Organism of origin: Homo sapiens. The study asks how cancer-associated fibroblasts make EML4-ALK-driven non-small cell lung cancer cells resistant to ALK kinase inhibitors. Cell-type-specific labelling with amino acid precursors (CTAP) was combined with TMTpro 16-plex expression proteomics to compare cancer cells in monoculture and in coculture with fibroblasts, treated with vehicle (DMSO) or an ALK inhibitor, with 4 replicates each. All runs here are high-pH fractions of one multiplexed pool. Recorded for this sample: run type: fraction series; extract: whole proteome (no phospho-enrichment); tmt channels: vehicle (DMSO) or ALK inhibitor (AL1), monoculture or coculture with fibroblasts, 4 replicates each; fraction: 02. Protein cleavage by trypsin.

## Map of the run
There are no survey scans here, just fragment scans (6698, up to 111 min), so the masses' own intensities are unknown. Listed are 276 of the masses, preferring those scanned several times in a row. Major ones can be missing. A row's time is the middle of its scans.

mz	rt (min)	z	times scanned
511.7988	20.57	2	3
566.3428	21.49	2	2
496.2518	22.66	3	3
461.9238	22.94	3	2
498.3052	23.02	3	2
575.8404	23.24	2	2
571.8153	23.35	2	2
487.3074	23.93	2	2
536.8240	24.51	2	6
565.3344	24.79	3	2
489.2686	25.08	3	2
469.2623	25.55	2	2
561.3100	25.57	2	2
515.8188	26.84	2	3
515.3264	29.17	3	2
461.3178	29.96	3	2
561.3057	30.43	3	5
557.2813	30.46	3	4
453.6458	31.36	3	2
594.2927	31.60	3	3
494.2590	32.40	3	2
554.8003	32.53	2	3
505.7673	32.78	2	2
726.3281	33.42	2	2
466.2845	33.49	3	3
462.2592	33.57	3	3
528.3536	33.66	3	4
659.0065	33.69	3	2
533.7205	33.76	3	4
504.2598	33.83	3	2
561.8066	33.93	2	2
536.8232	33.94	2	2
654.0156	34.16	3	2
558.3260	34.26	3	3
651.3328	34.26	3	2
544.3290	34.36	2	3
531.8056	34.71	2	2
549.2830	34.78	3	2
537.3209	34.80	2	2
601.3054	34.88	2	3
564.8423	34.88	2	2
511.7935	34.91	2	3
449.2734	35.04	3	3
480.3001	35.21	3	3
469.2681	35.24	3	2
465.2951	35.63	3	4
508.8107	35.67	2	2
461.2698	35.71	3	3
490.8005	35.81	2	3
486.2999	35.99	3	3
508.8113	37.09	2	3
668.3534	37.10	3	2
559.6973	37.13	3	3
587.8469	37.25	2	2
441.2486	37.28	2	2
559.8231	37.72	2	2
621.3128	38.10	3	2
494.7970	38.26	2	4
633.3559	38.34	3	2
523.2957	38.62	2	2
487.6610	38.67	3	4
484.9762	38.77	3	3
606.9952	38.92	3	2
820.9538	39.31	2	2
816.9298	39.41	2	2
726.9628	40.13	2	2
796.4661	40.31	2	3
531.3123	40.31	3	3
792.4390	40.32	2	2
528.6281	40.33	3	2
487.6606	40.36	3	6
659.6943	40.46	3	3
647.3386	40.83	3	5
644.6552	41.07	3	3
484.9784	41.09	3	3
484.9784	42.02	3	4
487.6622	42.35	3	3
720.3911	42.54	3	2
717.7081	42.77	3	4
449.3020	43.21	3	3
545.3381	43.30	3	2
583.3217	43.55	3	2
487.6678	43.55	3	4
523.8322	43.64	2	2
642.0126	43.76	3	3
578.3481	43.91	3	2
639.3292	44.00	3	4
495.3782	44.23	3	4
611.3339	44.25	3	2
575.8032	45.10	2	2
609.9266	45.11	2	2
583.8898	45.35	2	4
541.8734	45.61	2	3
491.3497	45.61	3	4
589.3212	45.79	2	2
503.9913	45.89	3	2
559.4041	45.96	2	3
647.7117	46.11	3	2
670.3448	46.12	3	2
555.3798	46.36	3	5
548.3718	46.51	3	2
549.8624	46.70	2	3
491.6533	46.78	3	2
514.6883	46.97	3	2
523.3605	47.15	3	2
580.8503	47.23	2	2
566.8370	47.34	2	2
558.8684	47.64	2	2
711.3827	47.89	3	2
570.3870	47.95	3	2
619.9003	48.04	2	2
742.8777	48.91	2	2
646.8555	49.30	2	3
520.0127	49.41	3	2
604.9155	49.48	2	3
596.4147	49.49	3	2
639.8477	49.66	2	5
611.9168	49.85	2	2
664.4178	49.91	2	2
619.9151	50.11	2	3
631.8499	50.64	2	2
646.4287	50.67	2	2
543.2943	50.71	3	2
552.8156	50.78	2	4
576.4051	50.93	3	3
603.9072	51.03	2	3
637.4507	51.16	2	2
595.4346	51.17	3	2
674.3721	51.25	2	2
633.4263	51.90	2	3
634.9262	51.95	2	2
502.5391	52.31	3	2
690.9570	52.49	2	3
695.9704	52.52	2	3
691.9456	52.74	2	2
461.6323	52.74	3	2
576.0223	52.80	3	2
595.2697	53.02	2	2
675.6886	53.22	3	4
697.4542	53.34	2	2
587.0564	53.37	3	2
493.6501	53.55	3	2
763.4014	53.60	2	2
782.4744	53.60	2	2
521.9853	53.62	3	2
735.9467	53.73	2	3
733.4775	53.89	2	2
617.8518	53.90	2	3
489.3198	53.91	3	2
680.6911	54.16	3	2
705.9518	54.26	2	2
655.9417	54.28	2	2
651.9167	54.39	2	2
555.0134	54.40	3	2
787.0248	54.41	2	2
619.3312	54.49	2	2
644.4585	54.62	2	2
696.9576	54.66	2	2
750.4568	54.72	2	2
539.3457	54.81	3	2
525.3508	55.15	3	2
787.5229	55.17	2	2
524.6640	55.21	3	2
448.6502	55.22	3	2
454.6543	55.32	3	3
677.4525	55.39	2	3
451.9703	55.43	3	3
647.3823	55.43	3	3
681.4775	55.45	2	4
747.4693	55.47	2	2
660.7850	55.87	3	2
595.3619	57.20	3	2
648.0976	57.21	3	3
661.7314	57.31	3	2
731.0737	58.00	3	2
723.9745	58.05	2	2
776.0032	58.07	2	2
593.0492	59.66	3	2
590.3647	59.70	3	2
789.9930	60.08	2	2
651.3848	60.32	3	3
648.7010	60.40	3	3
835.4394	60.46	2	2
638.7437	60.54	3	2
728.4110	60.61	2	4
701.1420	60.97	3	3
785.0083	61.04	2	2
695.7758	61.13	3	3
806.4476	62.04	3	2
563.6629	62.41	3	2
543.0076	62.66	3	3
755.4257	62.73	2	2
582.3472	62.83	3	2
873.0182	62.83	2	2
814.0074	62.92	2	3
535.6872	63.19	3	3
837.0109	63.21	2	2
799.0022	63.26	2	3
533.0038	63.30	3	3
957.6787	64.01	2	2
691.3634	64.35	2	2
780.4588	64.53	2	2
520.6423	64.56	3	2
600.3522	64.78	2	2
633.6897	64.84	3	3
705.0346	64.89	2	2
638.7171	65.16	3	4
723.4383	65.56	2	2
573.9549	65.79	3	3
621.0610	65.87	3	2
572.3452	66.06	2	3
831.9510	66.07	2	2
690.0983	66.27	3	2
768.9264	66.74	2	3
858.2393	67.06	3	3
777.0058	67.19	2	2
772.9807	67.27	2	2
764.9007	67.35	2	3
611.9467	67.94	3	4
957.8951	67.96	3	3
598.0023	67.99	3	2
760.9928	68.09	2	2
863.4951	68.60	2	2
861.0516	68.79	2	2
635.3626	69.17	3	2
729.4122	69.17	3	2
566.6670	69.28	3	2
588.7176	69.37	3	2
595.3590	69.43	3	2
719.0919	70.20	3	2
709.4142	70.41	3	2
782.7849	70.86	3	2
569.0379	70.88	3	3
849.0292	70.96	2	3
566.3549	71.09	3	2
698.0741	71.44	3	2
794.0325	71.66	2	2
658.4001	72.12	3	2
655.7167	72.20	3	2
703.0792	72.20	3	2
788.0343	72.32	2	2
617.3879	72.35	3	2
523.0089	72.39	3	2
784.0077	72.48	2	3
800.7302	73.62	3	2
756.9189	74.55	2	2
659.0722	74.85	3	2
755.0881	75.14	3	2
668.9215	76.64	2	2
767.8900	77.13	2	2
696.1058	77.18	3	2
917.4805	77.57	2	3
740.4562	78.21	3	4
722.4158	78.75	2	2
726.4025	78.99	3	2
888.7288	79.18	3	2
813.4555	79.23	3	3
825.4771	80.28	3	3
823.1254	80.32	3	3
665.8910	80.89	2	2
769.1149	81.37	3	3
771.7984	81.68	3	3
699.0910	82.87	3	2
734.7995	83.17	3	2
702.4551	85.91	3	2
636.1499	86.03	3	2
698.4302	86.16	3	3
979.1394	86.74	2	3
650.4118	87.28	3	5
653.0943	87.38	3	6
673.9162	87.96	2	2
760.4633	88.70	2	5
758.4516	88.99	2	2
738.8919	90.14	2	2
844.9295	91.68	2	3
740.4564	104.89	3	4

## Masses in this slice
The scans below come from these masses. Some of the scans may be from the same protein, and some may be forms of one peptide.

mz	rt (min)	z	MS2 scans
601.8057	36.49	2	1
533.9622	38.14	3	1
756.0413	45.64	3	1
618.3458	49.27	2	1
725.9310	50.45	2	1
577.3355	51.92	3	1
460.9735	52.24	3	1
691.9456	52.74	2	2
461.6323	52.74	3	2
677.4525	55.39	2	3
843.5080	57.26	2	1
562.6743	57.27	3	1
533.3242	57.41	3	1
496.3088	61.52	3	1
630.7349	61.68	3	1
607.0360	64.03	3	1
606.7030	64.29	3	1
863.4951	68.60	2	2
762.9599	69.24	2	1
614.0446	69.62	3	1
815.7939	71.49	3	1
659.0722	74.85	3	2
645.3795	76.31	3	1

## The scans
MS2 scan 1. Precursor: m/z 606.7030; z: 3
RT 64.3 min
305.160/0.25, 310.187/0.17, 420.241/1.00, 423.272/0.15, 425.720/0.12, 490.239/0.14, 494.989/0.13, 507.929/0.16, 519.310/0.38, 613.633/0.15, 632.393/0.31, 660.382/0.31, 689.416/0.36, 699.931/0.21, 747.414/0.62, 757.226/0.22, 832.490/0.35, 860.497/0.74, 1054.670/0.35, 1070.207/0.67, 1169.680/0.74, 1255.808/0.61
Matched peaks: 660.382 y5, 747.414 y6, 860.497 y7, 699.931 y12^2, 420.241 b1, 519.310 b2, 632.393 b3, 689.416 b4, 305.160 y2-NH3, 1169.680 y10-NH3
Possible sequences:
- [TMTpro]-DVIGLRISPLQFR	near certain
From: Coatomer subunit alpha (COPA, P53621)

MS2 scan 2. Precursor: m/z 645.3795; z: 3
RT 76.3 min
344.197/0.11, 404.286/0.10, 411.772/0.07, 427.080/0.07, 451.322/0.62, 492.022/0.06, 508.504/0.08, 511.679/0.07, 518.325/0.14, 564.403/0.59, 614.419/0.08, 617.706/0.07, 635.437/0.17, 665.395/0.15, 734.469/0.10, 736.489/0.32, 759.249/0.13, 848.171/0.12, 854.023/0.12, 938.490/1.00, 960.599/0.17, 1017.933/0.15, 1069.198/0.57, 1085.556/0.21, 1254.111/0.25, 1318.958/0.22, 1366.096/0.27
Matched peaks: 451.322 y1, 564.403 y2, 635.437 y3, 736.489 y4, 404.286 b1, 518.325 b2, 665.395 b3, 938.490 b6, 1085.556 b7
Possible sequences:
- [TMTpro]-VNFGTDFLTAIK[TMTpro]	near certain
From: Tubulin-specific chaperone E (TBCE, Q15813)

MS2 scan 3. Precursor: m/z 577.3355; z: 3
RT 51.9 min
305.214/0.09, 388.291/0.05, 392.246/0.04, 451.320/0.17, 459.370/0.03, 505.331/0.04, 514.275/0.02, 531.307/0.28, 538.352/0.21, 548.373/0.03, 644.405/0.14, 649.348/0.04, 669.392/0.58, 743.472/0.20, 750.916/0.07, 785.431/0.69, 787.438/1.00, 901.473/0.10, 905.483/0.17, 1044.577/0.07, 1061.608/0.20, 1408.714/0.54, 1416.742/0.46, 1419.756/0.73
Matched peaks: 451.320 y1, 538.352 y2, 669.392 y3, 392.246 b1, 505.331 b2, 1061.608 b6, 531.307 b6^2, 644.405 b3-NH3, 743.472 b4-NH3, 1044.577 b6-NH3, 305.214 tag ion
Possible sequences:
- [TMTpro]-SIRVWDMSK[TMTpro]	near certain
From: Coatomer subunit alpha (COPA, P53621)

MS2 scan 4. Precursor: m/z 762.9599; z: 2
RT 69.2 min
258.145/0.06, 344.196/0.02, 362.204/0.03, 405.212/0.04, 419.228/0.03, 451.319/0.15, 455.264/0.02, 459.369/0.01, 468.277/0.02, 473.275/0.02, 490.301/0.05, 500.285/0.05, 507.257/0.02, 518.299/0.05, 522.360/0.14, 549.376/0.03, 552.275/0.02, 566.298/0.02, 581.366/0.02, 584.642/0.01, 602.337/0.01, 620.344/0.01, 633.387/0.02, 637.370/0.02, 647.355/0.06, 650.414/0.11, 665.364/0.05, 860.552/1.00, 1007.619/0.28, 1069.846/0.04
Matched peaks: 451.319 y1, 522.360 y2, 650.414 y3, 860.552 y5, 1007.619 y6, 258.145 b3, 405.212 b4, 518.299 b5, 665.364 b6, 633.387 y3-NH3, 500.285 b5-H2O, 647.355 b6-H2O, 490.301 a5, 637.370 a6
Possible sequences:
- GVTFLFPIQAK[TMTpro]	near certain
From: Nucleolar RNA helicase 2 (DDX21, Q9NR30)

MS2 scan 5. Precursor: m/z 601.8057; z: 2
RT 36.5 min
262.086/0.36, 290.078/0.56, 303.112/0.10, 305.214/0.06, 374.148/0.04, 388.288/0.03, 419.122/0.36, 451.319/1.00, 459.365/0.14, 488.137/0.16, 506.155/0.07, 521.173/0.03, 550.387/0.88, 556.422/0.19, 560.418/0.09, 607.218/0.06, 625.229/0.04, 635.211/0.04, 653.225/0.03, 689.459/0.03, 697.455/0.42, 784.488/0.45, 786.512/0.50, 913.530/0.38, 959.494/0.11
Matched peaks: 451.319 y1, 550.387 y2, 697.455 y3, 784.488 y4, 913.530 y5, 290.078 b2, 419.122 b3, 506.155 b4, 653.225 b5, 635.211 b5-H2O, 262.086 a2, 625.229 a5, 305.214 tag ion
Possible sequences:
- C[Carbamidomethyl]EESFVK[TMTpro]	near certain
From: Complement decay-accelerating factor (CD55, P08174) (or a close relative)

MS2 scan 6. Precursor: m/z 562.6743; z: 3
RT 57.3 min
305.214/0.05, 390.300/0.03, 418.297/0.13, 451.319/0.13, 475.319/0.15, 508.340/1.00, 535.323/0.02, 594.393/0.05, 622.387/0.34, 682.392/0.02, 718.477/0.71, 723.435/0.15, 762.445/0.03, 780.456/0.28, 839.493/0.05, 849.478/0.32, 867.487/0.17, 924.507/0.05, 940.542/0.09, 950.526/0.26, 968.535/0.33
Matched peaks: 451.319 y1, 508.340 y2, 718.477 y4, 418.297 b1, 475.319 b2, 622.387 b3, 723.435 b4, 780.456 b5, 867.487 b6, 968.535 b7, 762.445 b5-H2O, 849.478 b6-H2O, 950.526 b7-H2O, 390.300 a1, 594.393 a3, 839.493 a6, 940.542 a7, 305.214 tag ion
Possible sequences:
- [TMTpro]-LGFTGSTPIGK[TMTpro]	near certain
From: Mitochondrial 10-formyltetrahydrofolate dehydrogenase (ALDH1L2, Q3SY69)

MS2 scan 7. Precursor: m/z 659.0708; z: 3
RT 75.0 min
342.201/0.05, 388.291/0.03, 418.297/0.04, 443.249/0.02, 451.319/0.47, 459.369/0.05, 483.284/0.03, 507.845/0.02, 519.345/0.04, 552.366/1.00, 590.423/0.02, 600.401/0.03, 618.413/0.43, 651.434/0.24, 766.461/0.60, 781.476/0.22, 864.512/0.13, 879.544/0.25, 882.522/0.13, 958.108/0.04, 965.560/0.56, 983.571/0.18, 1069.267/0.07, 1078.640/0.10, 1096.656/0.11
Matched peaks: 451.319 y1, 552.366 y2, 651.434 y3, 766.461 y4, 879.544 y5, 418.297 b1, 519.345 b2, 618.413 b3, 781.476 b4, 882.522 b5, 983.571 b6, 1096.656 b7, 600.401 b3-H2O, 864.512 b5-H2O, 965.560 b6-H2O, 1078.640 b7-H2O, 590.423 a3, 342.201 int(LID), 443.249 int(TLID)
Possible sequences:
- [TMTpro]-LTVYTTLIDVTK[TMTpro]	near certain
From: Acid ceramidase (ASAH1, Q13510)

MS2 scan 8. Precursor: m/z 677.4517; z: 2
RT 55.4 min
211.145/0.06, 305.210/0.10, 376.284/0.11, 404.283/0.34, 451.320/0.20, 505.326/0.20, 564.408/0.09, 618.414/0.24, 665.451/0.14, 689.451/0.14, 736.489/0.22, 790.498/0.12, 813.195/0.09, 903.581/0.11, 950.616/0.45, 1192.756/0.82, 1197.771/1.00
Matched peaks: 451.320 y1, 564.408 y2, 665.451 y3, 736.489 y4, 950.616 y6, 404.283 b1, 505.326 b2, 618.414 b3, 689.451 b4, 790.498 b5, 903.581 b6, 376.284 a1
Possible sequences:
- [TMTpro]-VTLATLK[TMTpro]	near certain
From: Nucleophosmin (NPM1, P06748)

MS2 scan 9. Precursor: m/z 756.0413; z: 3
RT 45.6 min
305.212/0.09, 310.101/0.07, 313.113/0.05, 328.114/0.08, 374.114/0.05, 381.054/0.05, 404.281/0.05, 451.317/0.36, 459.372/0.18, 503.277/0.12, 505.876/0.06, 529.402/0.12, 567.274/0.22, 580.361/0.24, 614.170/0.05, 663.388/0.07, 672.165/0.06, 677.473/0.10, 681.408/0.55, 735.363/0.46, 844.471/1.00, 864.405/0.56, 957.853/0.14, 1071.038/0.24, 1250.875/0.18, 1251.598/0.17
Matched peaks: 451.317 y1, 580.361 y2, 681.408 y3, 844.471 y4, 567.274 b2, 735.363 b4, 864.405 b5, 503.277 b2-CH4SO, 305.212 tag ion
Possible sequences:
- [TMTpro]-M[Oxidation]DPAEEDTNVYTEK[TMTpro]	near certain
From: Syndecan-2 (SDC2, P34741)

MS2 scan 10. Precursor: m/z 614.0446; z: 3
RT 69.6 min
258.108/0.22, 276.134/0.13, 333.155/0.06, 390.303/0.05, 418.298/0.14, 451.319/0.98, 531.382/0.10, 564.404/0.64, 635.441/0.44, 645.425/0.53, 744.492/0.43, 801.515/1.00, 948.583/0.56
Matched peaks: 451.319 y1, 564.404 y2, 635.441 y3, 418.298 b1, 531.382 b2, 645.425 b3, 744.492 b4, 801.515 b5, 948.583 b6, 390.303 a1, 258.108 int(QE), 276.134 int(FQ), 333.155 int(GFQ)
Possible sequences:
- [TMTpro]-LLNVGFQEALK[TMTpro]	near certain
From: Beta-1,4-galactosyltransferase 1 (B4GALT1, P15291)

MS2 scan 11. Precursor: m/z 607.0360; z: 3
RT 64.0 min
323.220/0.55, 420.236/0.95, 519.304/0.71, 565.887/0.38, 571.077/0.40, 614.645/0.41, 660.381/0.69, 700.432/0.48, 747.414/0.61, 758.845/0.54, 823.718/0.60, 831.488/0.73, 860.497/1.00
Matched peaks: 660.381 y5, 747.414 y6, 860.497 y7, 420.236 b1, 519.304 b2
Possible sequences:
- [TMTpro]-DVIGLRISPLQFR via the M+1 peak	very likely
From: Coatomer subunit alpha (COPA, P53621)

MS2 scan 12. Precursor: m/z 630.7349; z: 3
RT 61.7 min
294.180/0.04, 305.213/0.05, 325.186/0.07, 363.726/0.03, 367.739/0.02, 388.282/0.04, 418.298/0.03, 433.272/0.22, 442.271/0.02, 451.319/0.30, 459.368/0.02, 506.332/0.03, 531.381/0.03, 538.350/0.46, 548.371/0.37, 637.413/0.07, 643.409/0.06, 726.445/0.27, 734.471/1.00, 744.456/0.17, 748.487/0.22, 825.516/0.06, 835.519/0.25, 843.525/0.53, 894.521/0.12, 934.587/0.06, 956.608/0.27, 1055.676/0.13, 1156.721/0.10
Matched peaks: 451.319 y1, 538.350 y2, 637.413 y3, 734.471 y4, 367.739 y4^2, 835.519 y5, 934.587 y6, 433.272 b1, 643.409 b3, 744.456 b4, 843.525 b5, 956.608 b6, 1055.676 b7, 1156.721 b8, 726.445 b4-H2O, 825.516 b5-H2O, 305.213 tag ion
Possible sequences:
- [TMTpro]-QPLTVIVTPVSK[TMTpro]	near certain
From: E3 ubiquitin-protein ligase Itchy homolog (ITCH, Q96J02)

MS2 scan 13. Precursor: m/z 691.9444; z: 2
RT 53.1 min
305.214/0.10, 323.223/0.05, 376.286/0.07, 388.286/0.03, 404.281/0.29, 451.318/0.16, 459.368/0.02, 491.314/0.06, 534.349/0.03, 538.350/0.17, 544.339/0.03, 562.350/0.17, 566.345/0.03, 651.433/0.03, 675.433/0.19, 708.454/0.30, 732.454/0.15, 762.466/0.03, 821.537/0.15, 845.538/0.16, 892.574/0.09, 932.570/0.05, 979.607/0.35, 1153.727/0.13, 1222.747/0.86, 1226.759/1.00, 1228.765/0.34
Matched peaks: 451.318 y1, 538.350 y2, 651.433 y3, 708.454 y4, 821.537 y5, 892.574 y6, 979.607 y7, 404.281 b1, 491.314 b2, 562.350 b3, 675.433 b4, 732.454 b5, 845.538 b6, 932.570 b7, 544.339 b3-H2O, 376.286 a1, 534.349 a3, 305.214 tag ion
Possible sequences:
- [TMTpro]-VSALGLSK[TMTpro]	near certain
From: Inactive tyrosine-protein kinase 7 (PTK7, Q13308)

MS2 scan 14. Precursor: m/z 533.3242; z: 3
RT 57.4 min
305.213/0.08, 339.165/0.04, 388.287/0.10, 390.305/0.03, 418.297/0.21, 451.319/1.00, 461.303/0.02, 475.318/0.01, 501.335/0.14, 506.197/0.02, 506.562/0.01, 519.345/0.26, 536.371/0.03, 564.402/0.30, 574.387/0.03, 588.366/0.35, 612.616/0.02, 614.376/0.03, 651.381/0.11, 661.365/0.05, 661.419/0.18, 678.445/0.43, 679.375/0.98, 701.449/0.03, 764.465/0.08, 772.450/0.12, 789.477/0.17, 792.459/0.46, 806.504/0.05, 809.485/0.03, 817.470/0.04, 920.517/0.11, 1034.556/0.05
Matched peaks: 451.319 y1, 564.402 y2, 678.445 y3, 806.504 y4, 418.297 b1, 519.345 b2, 679.375 b3, 792.459 b4, 920.517 b5, 1034.556 b6, 661.419 y3-NH3, 789.477 y4-NH3, 501.335 b2-H2O, 661.365 b3-H2O, 390.305 a1, 651.381 a3, 764.465 a4, 305.213 tag ion
Possible sequences:
- [TMTpro]-LTC[Carbamidomethyl]LQNLK[TMTpro]	near certain
From: Complement decay-accelerating factor (CD55, P08174)

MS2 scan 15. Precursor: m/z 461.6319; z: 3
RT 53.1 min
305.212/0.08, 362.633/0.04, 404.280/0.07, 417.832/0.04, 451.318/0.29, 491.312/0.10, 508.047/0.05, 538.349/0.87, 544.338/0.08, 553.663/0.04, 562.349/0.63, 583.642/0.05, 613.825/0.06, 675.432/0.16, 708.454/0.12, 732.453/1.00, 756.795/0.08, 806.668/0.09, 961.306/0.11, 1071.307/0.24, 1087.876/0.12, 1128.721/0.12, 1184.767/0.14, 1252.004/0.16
Same neutral mass as scan 13, in a different charge state and at about the same time. Recurring here: scan 13's b1, b2, b3, b4, b5, y1, y2 and y4.
Matched peaks: 451.318 y1, 538.349 y2, 708.454 y4, 404.280 b1, 491.312 b2, 562.349 b3, 675.432 b4, 732.453 b5, 544.338 b3-H2O, 305.212 tag ion
Possible sequences:
- [TMTpro]-VSALGLSK[TMTpro]	near certain
From: Inactive tyrosine-protein kinase 7 (PTK7, Q13308)

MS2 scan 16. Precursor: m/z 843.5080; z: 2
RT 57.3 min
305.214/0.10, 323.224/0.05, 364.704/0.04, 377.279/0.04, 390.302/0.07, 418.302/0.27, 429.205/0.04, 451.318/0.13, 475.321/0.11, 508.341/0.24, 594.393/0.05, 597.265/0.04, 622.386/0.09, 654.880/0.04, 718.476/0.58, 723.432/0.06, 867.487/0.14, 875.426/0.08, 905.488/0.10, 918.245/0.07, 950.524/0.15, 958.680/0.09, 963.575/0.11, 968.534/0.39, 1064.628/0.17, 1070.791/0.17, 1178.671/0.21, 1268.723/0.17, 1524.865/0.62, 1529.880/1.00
Same neutral mass as scan 6, at another charge and at about the same time. Recurring here: scan 6's b2, b3, b4, b6, b7, y1, y2 and y4.
Matched peaks: 451.318 y1, 508.341 y2, 718.476 y4, 963.575 y7, 1064.628 y8, 1268.723 y10, 418.302 b1, 475.321 b2, 622.386 b3, 723.432 b4, 867.487 b6, 968.534 b7, 1178.671 b9, 950.524 b7-H2O, 390.302 a1, 594.393 a3, 305.214 tag ion
Possible sequences:
- [TMTpro]-LGFTGSTPIGK[TMTpro]	near certain
From: Mitochondrial 10-formyltetrahydrofolate dehydrogenase (ALDH1L2, Q3SY69)

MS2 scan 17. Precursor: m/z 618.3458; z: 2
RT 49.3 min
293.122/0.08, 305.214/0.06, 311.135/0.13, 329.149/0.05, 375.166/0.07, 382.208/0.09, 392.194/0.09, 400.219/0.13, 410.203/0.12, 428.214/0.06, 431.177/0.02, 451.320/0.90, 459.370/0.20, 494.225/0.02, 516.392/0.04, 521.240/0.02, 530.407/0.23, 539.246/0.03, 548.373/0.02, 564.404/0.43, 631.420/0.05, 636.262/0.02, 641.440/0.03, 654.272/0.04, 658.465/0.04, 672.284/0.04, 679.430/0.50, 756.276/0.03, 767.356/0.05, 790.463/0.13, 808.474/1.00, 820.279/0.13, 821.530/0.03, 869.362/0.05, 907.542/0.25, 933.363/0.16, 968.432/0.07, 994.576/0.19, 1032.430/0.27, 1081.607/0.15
Matched peaks: 451.320 y1, 564.404 y2, 679.430 y3, 808.474 y4, 907.542 y5, 994.576 y6, 1081.607 y7, 329.149 b4, 428.214 b5, 672.284 b7, 790.463 y4-H2O, 311.135 b4-H2O, 410.203 b5-H2O, 539.246 b6-H2O, 654.272 b7-H2O, 767.356 b8-H2O, 400.219 a5, 431.177 int(SVED), 305.214 tag ion
Possible sequences:
- GPSSVEDIK[TMTpro]	near certain
From: Nucleophosmin (NPM1, P06748)

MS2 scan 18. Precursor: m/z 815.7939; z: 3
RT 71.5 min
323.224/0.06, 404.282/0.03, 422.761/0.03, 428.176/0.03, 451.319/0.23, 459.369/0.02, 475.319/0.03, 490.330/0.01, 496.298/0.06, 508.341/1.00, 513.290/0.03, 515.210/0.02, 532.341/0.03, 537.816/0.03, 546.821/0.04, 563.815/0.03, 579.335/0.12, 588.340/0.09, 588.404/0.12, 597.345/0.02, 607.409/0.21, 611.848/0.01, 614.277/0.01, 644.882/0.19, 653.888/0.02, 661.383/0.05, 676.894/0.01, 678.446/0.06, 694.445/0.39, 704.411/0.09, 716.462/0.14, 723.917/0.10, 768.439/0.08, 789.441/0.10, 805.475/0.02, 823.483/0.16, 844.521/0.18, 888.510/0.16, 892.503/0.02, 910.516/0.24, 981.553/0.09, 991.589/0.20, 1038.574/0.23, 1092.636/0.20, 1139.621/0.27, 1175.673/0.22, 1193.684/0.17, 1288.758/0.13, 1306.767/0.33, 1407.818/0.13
Matched peaks: 451.319 y1, 508.341 y2, 607.409 y3, 694.445 y4, 823.483 y5, 910.516 y6, 981.553 y7, 1038.574 y8, 1139.621 y9, 475.319 b2, 588.404 b3, 716.462 b4, 844.521 b5, 991.589 b6, 1092.636 b7, 1193.684 b8, 1306.767 b9, 1407.818 b10, 490.330 y2-H2O, 805.475 y5-H2O, 892.503 y6-H2O, 1175.673 b8-H2O, 1288.758 b9-H2O
Possible sequences:
- [TMTpro]-GLIQQFTTITGASESVGK[TMTpro]	very likely
From: UBX domain-containing protein 7 (UBXN7, O94888)

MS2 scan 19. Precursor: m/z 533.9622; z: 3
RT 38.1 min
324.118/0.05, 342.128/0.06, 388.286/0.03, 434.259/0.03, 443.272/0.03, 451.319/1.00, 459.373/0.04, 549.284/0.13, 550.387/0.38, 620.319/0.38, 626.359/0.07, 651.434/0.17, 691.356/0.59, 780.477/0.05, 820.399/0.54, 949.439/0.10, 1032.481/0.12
Matched peaks: 451.319 y1, 550.387 y2, 651.434 y3, 780.477 y4, 434.259 b1, 549.284 b2, 620.319 b3, 691.356 b4, 820.399 b5, 949.439 b6, 1032.481 b7-H2O
Possible sequences:
- [TMTpro]-EDAAEETVK[TMTpro]	near certain
From: Microtubule-associated protein 1A (MAP1A, P78559)

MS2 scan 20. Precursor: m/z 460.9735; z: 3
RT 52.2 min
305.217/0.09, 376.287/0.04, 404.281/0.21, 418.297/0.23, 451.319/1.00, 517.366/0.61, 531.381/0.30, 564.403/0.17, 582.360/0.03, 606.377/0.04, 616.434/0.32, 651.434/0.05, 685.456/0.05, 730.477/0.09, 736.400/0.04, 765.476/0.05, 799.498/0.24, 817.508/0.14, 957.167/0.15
Matched peaks: 451.319 y1, 564.403 y2, 651.434 y3, 765.476 y4, 404.281 b1, 517.366 b2, 616.434 b3, 730.477 b4, 817.508 b5, 799.498 b5-H2O, 376.287 a1
Possible sequences:
- [TMTpro]-VIVNSLK[TMTpro]	near certain
From: Acid ceramidase (ASAH1, Q13510)

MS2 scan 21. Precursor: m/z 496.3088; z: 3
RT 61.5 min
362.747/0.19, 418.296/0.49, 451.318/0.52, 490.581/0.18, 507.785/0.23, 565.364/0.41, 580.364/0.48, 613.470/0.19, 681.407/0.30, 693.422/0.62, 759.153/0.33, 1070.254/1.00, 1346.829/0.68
Matched peaks: 451.318 y1, 580.364 y2, 681.407 y3, 418.296 b1, 565.364 b2, 693.422 b3
Possible sequences:
- [TMTpro]-LFQLTEK[TMTpro]	near certain
From: E3 ubiquitin-protein ligase UBR4 (UBR4, Q5T4S7)

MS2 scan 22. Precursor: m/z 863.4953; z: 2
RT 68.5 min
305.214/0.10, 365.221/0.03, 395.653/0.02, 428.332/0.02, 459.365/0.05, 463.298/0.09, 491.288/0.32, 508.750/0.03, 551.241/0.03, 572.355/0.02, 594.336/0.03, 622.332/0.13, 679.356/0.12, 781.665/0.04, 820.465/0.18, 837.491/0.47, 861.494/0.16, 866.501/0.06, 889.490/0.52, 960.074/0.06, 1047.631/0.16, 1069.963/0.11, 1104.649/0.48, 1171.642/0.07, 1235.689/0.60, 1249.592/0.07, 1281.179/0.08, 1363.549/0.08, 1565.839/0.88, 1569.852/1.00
Matched peaks: 572.355 y5, 837.491 y8, 1047.631 y10, 1104.649 y11, 1235.689 y12, 491.288 b1, 622.332 b2, 679.356 b3, 889.490 b5, 820.465 y8-NH3, 463.298 a1, 594.336 a2, 861.494 a5, 305.214 tag ion
Possible sequences:
- [TMTpro]-WMGPIPPAVNARL	very likely
From: Glutathione S-transferase kappa 1 (GSTK1, Q9Y2Q3)

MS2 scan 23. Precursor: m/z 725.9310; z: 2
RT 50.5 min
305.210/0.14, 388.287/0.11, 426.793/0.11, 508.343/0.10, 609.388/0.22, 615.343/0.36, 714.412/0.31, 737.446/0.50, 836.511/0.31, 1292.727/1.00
Matched peaks: 609.388 y3, 737.446 y5, 836.511 y6, 615.343 b2, 714.412 b3
Possible sequences:
- [TMTpro]-FYVGAGTK[TMTpro]	very likely
From: V-type proton ATPase 116 kDa subunit a 2 (ATP6V0A2, Q9Y487)

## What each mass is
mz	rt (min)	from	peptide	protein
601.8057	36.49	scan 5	C[Carbamidomethyl]EESFVK[TMTpro]	CD55 (or a close relative)
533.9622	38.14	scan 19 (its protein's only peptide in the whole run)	[TMTpro]-EDAAEETVK[TMTpro]	MAP1A (rests on one peptide)
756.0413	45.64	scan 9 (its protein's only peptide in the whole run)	[TMTpro]-M[Oxidation]DPAEEDTNVYTEK[TMTpro]	SDC2 (rests on one peptide)
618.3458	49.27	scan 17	GPSSVEDIK[TMTpro]	NPM1
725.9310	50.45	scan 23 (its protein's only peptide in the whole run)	[TMTpro]-FYVGAGTK[TMTpro]	ATP6V0A2 (rests on one peptide)
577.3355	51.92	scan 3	[TMTpro]-SIRVWDMSK[TMTpro]	COPA
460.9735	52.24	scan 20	[TMTpro]-VIVNSLK[TMTpro]	ASAH1
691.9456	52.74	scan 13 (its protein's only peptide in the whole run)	[TMTpro]-VSALGLSK[TMTpro]	PTK7 (rests on one peptide)
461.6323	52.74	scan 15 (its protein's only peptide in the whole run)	[TMTpro]-VSALGLSK[TMTpro]	PTK7 (rests on one peptide)
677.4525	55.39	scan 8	[TMTpro]-VTLATLK[TMTpro]	NPM1
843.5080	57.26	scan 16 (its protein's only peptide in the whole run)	[TMTpro]-LGFTGSTPIGK[TMTpro]	ALDH1L2 (rests on one peptide)
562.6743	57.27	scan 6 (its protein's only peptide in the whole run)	[TMTpro]-LGFTGSTPIGK[TMTpro]	ALDH1L2 (rests on one peptide)
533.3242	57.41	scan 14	[TMTpro]-LTC[Carbamidomethyl]LQNLK[TMTpro]	CD55
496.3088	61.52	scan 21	[TMTpro]-LFQLTEK[TMTpro]	UBR4
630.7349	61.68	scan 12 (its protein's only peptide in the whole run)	[TMTpro]-QPLTVIVTPVSK[TMTpro]	ITCH (rests on one peptide)
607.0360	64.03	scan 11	[TMTpro]-DVIGLRISPLQFR via the M+1 peak	COPA
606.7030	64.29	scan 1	[TMTpro]-DVIGLRISPLQFR	COPA
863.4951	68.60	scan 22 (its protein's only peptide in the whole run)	[TMTpro]-WMGPIPPAVNARL	GSTK1 (rests on one peptide)
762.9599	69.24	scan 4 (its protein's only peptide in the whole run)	GVTFLFPIQAK[TMTpro]	DDX21 (rests on one peptide)
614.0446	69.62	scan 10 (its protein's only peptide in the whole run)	[TMTpro]-LLNVGFQEALK[TMTpro]	B4GALT1 (rests on one peptide)
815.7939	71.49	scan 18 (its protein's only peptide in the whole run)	[TMTpro]-GLIQQFTTITGASESVGK[TMTpro]	UBXN7 (rests on one peptide)
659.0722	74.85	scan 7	[TMTpro]-LTVYTTLIDVTK[TMTpro]	ASAH1
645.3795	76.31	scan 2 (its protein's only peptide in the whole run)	[TMTpro]-VNFGTDFLTAIK[TMTpro]	TBCE (rests on one peptide)

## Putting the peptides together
- Scans 1, 3 and 11: 2 peptides of Coatomer subunit alpha (COPA, P53621). These scans cover residues 272-280 and 1212-1224 of its 1224 residues.
- Scans 5 and 14: 2 peptides of Complement decay-accelerating factor (CD55, P08174). These scans cover residues 65-71 and 143-150 of its 381 residues. 1 of the peptides could also come from a close relative.
- Scans 7 and 20: 2 peptides of Acid ceramidase (ASAH1, Q13510). These scans cover residues 75-81 and 367-378 of its 395 residues.
- Scans 8 and 17: 2 peptides of Nucleophosmin (NPM1, P06748). These scans cover residues 74-80 and 240-248 of its 294 residues.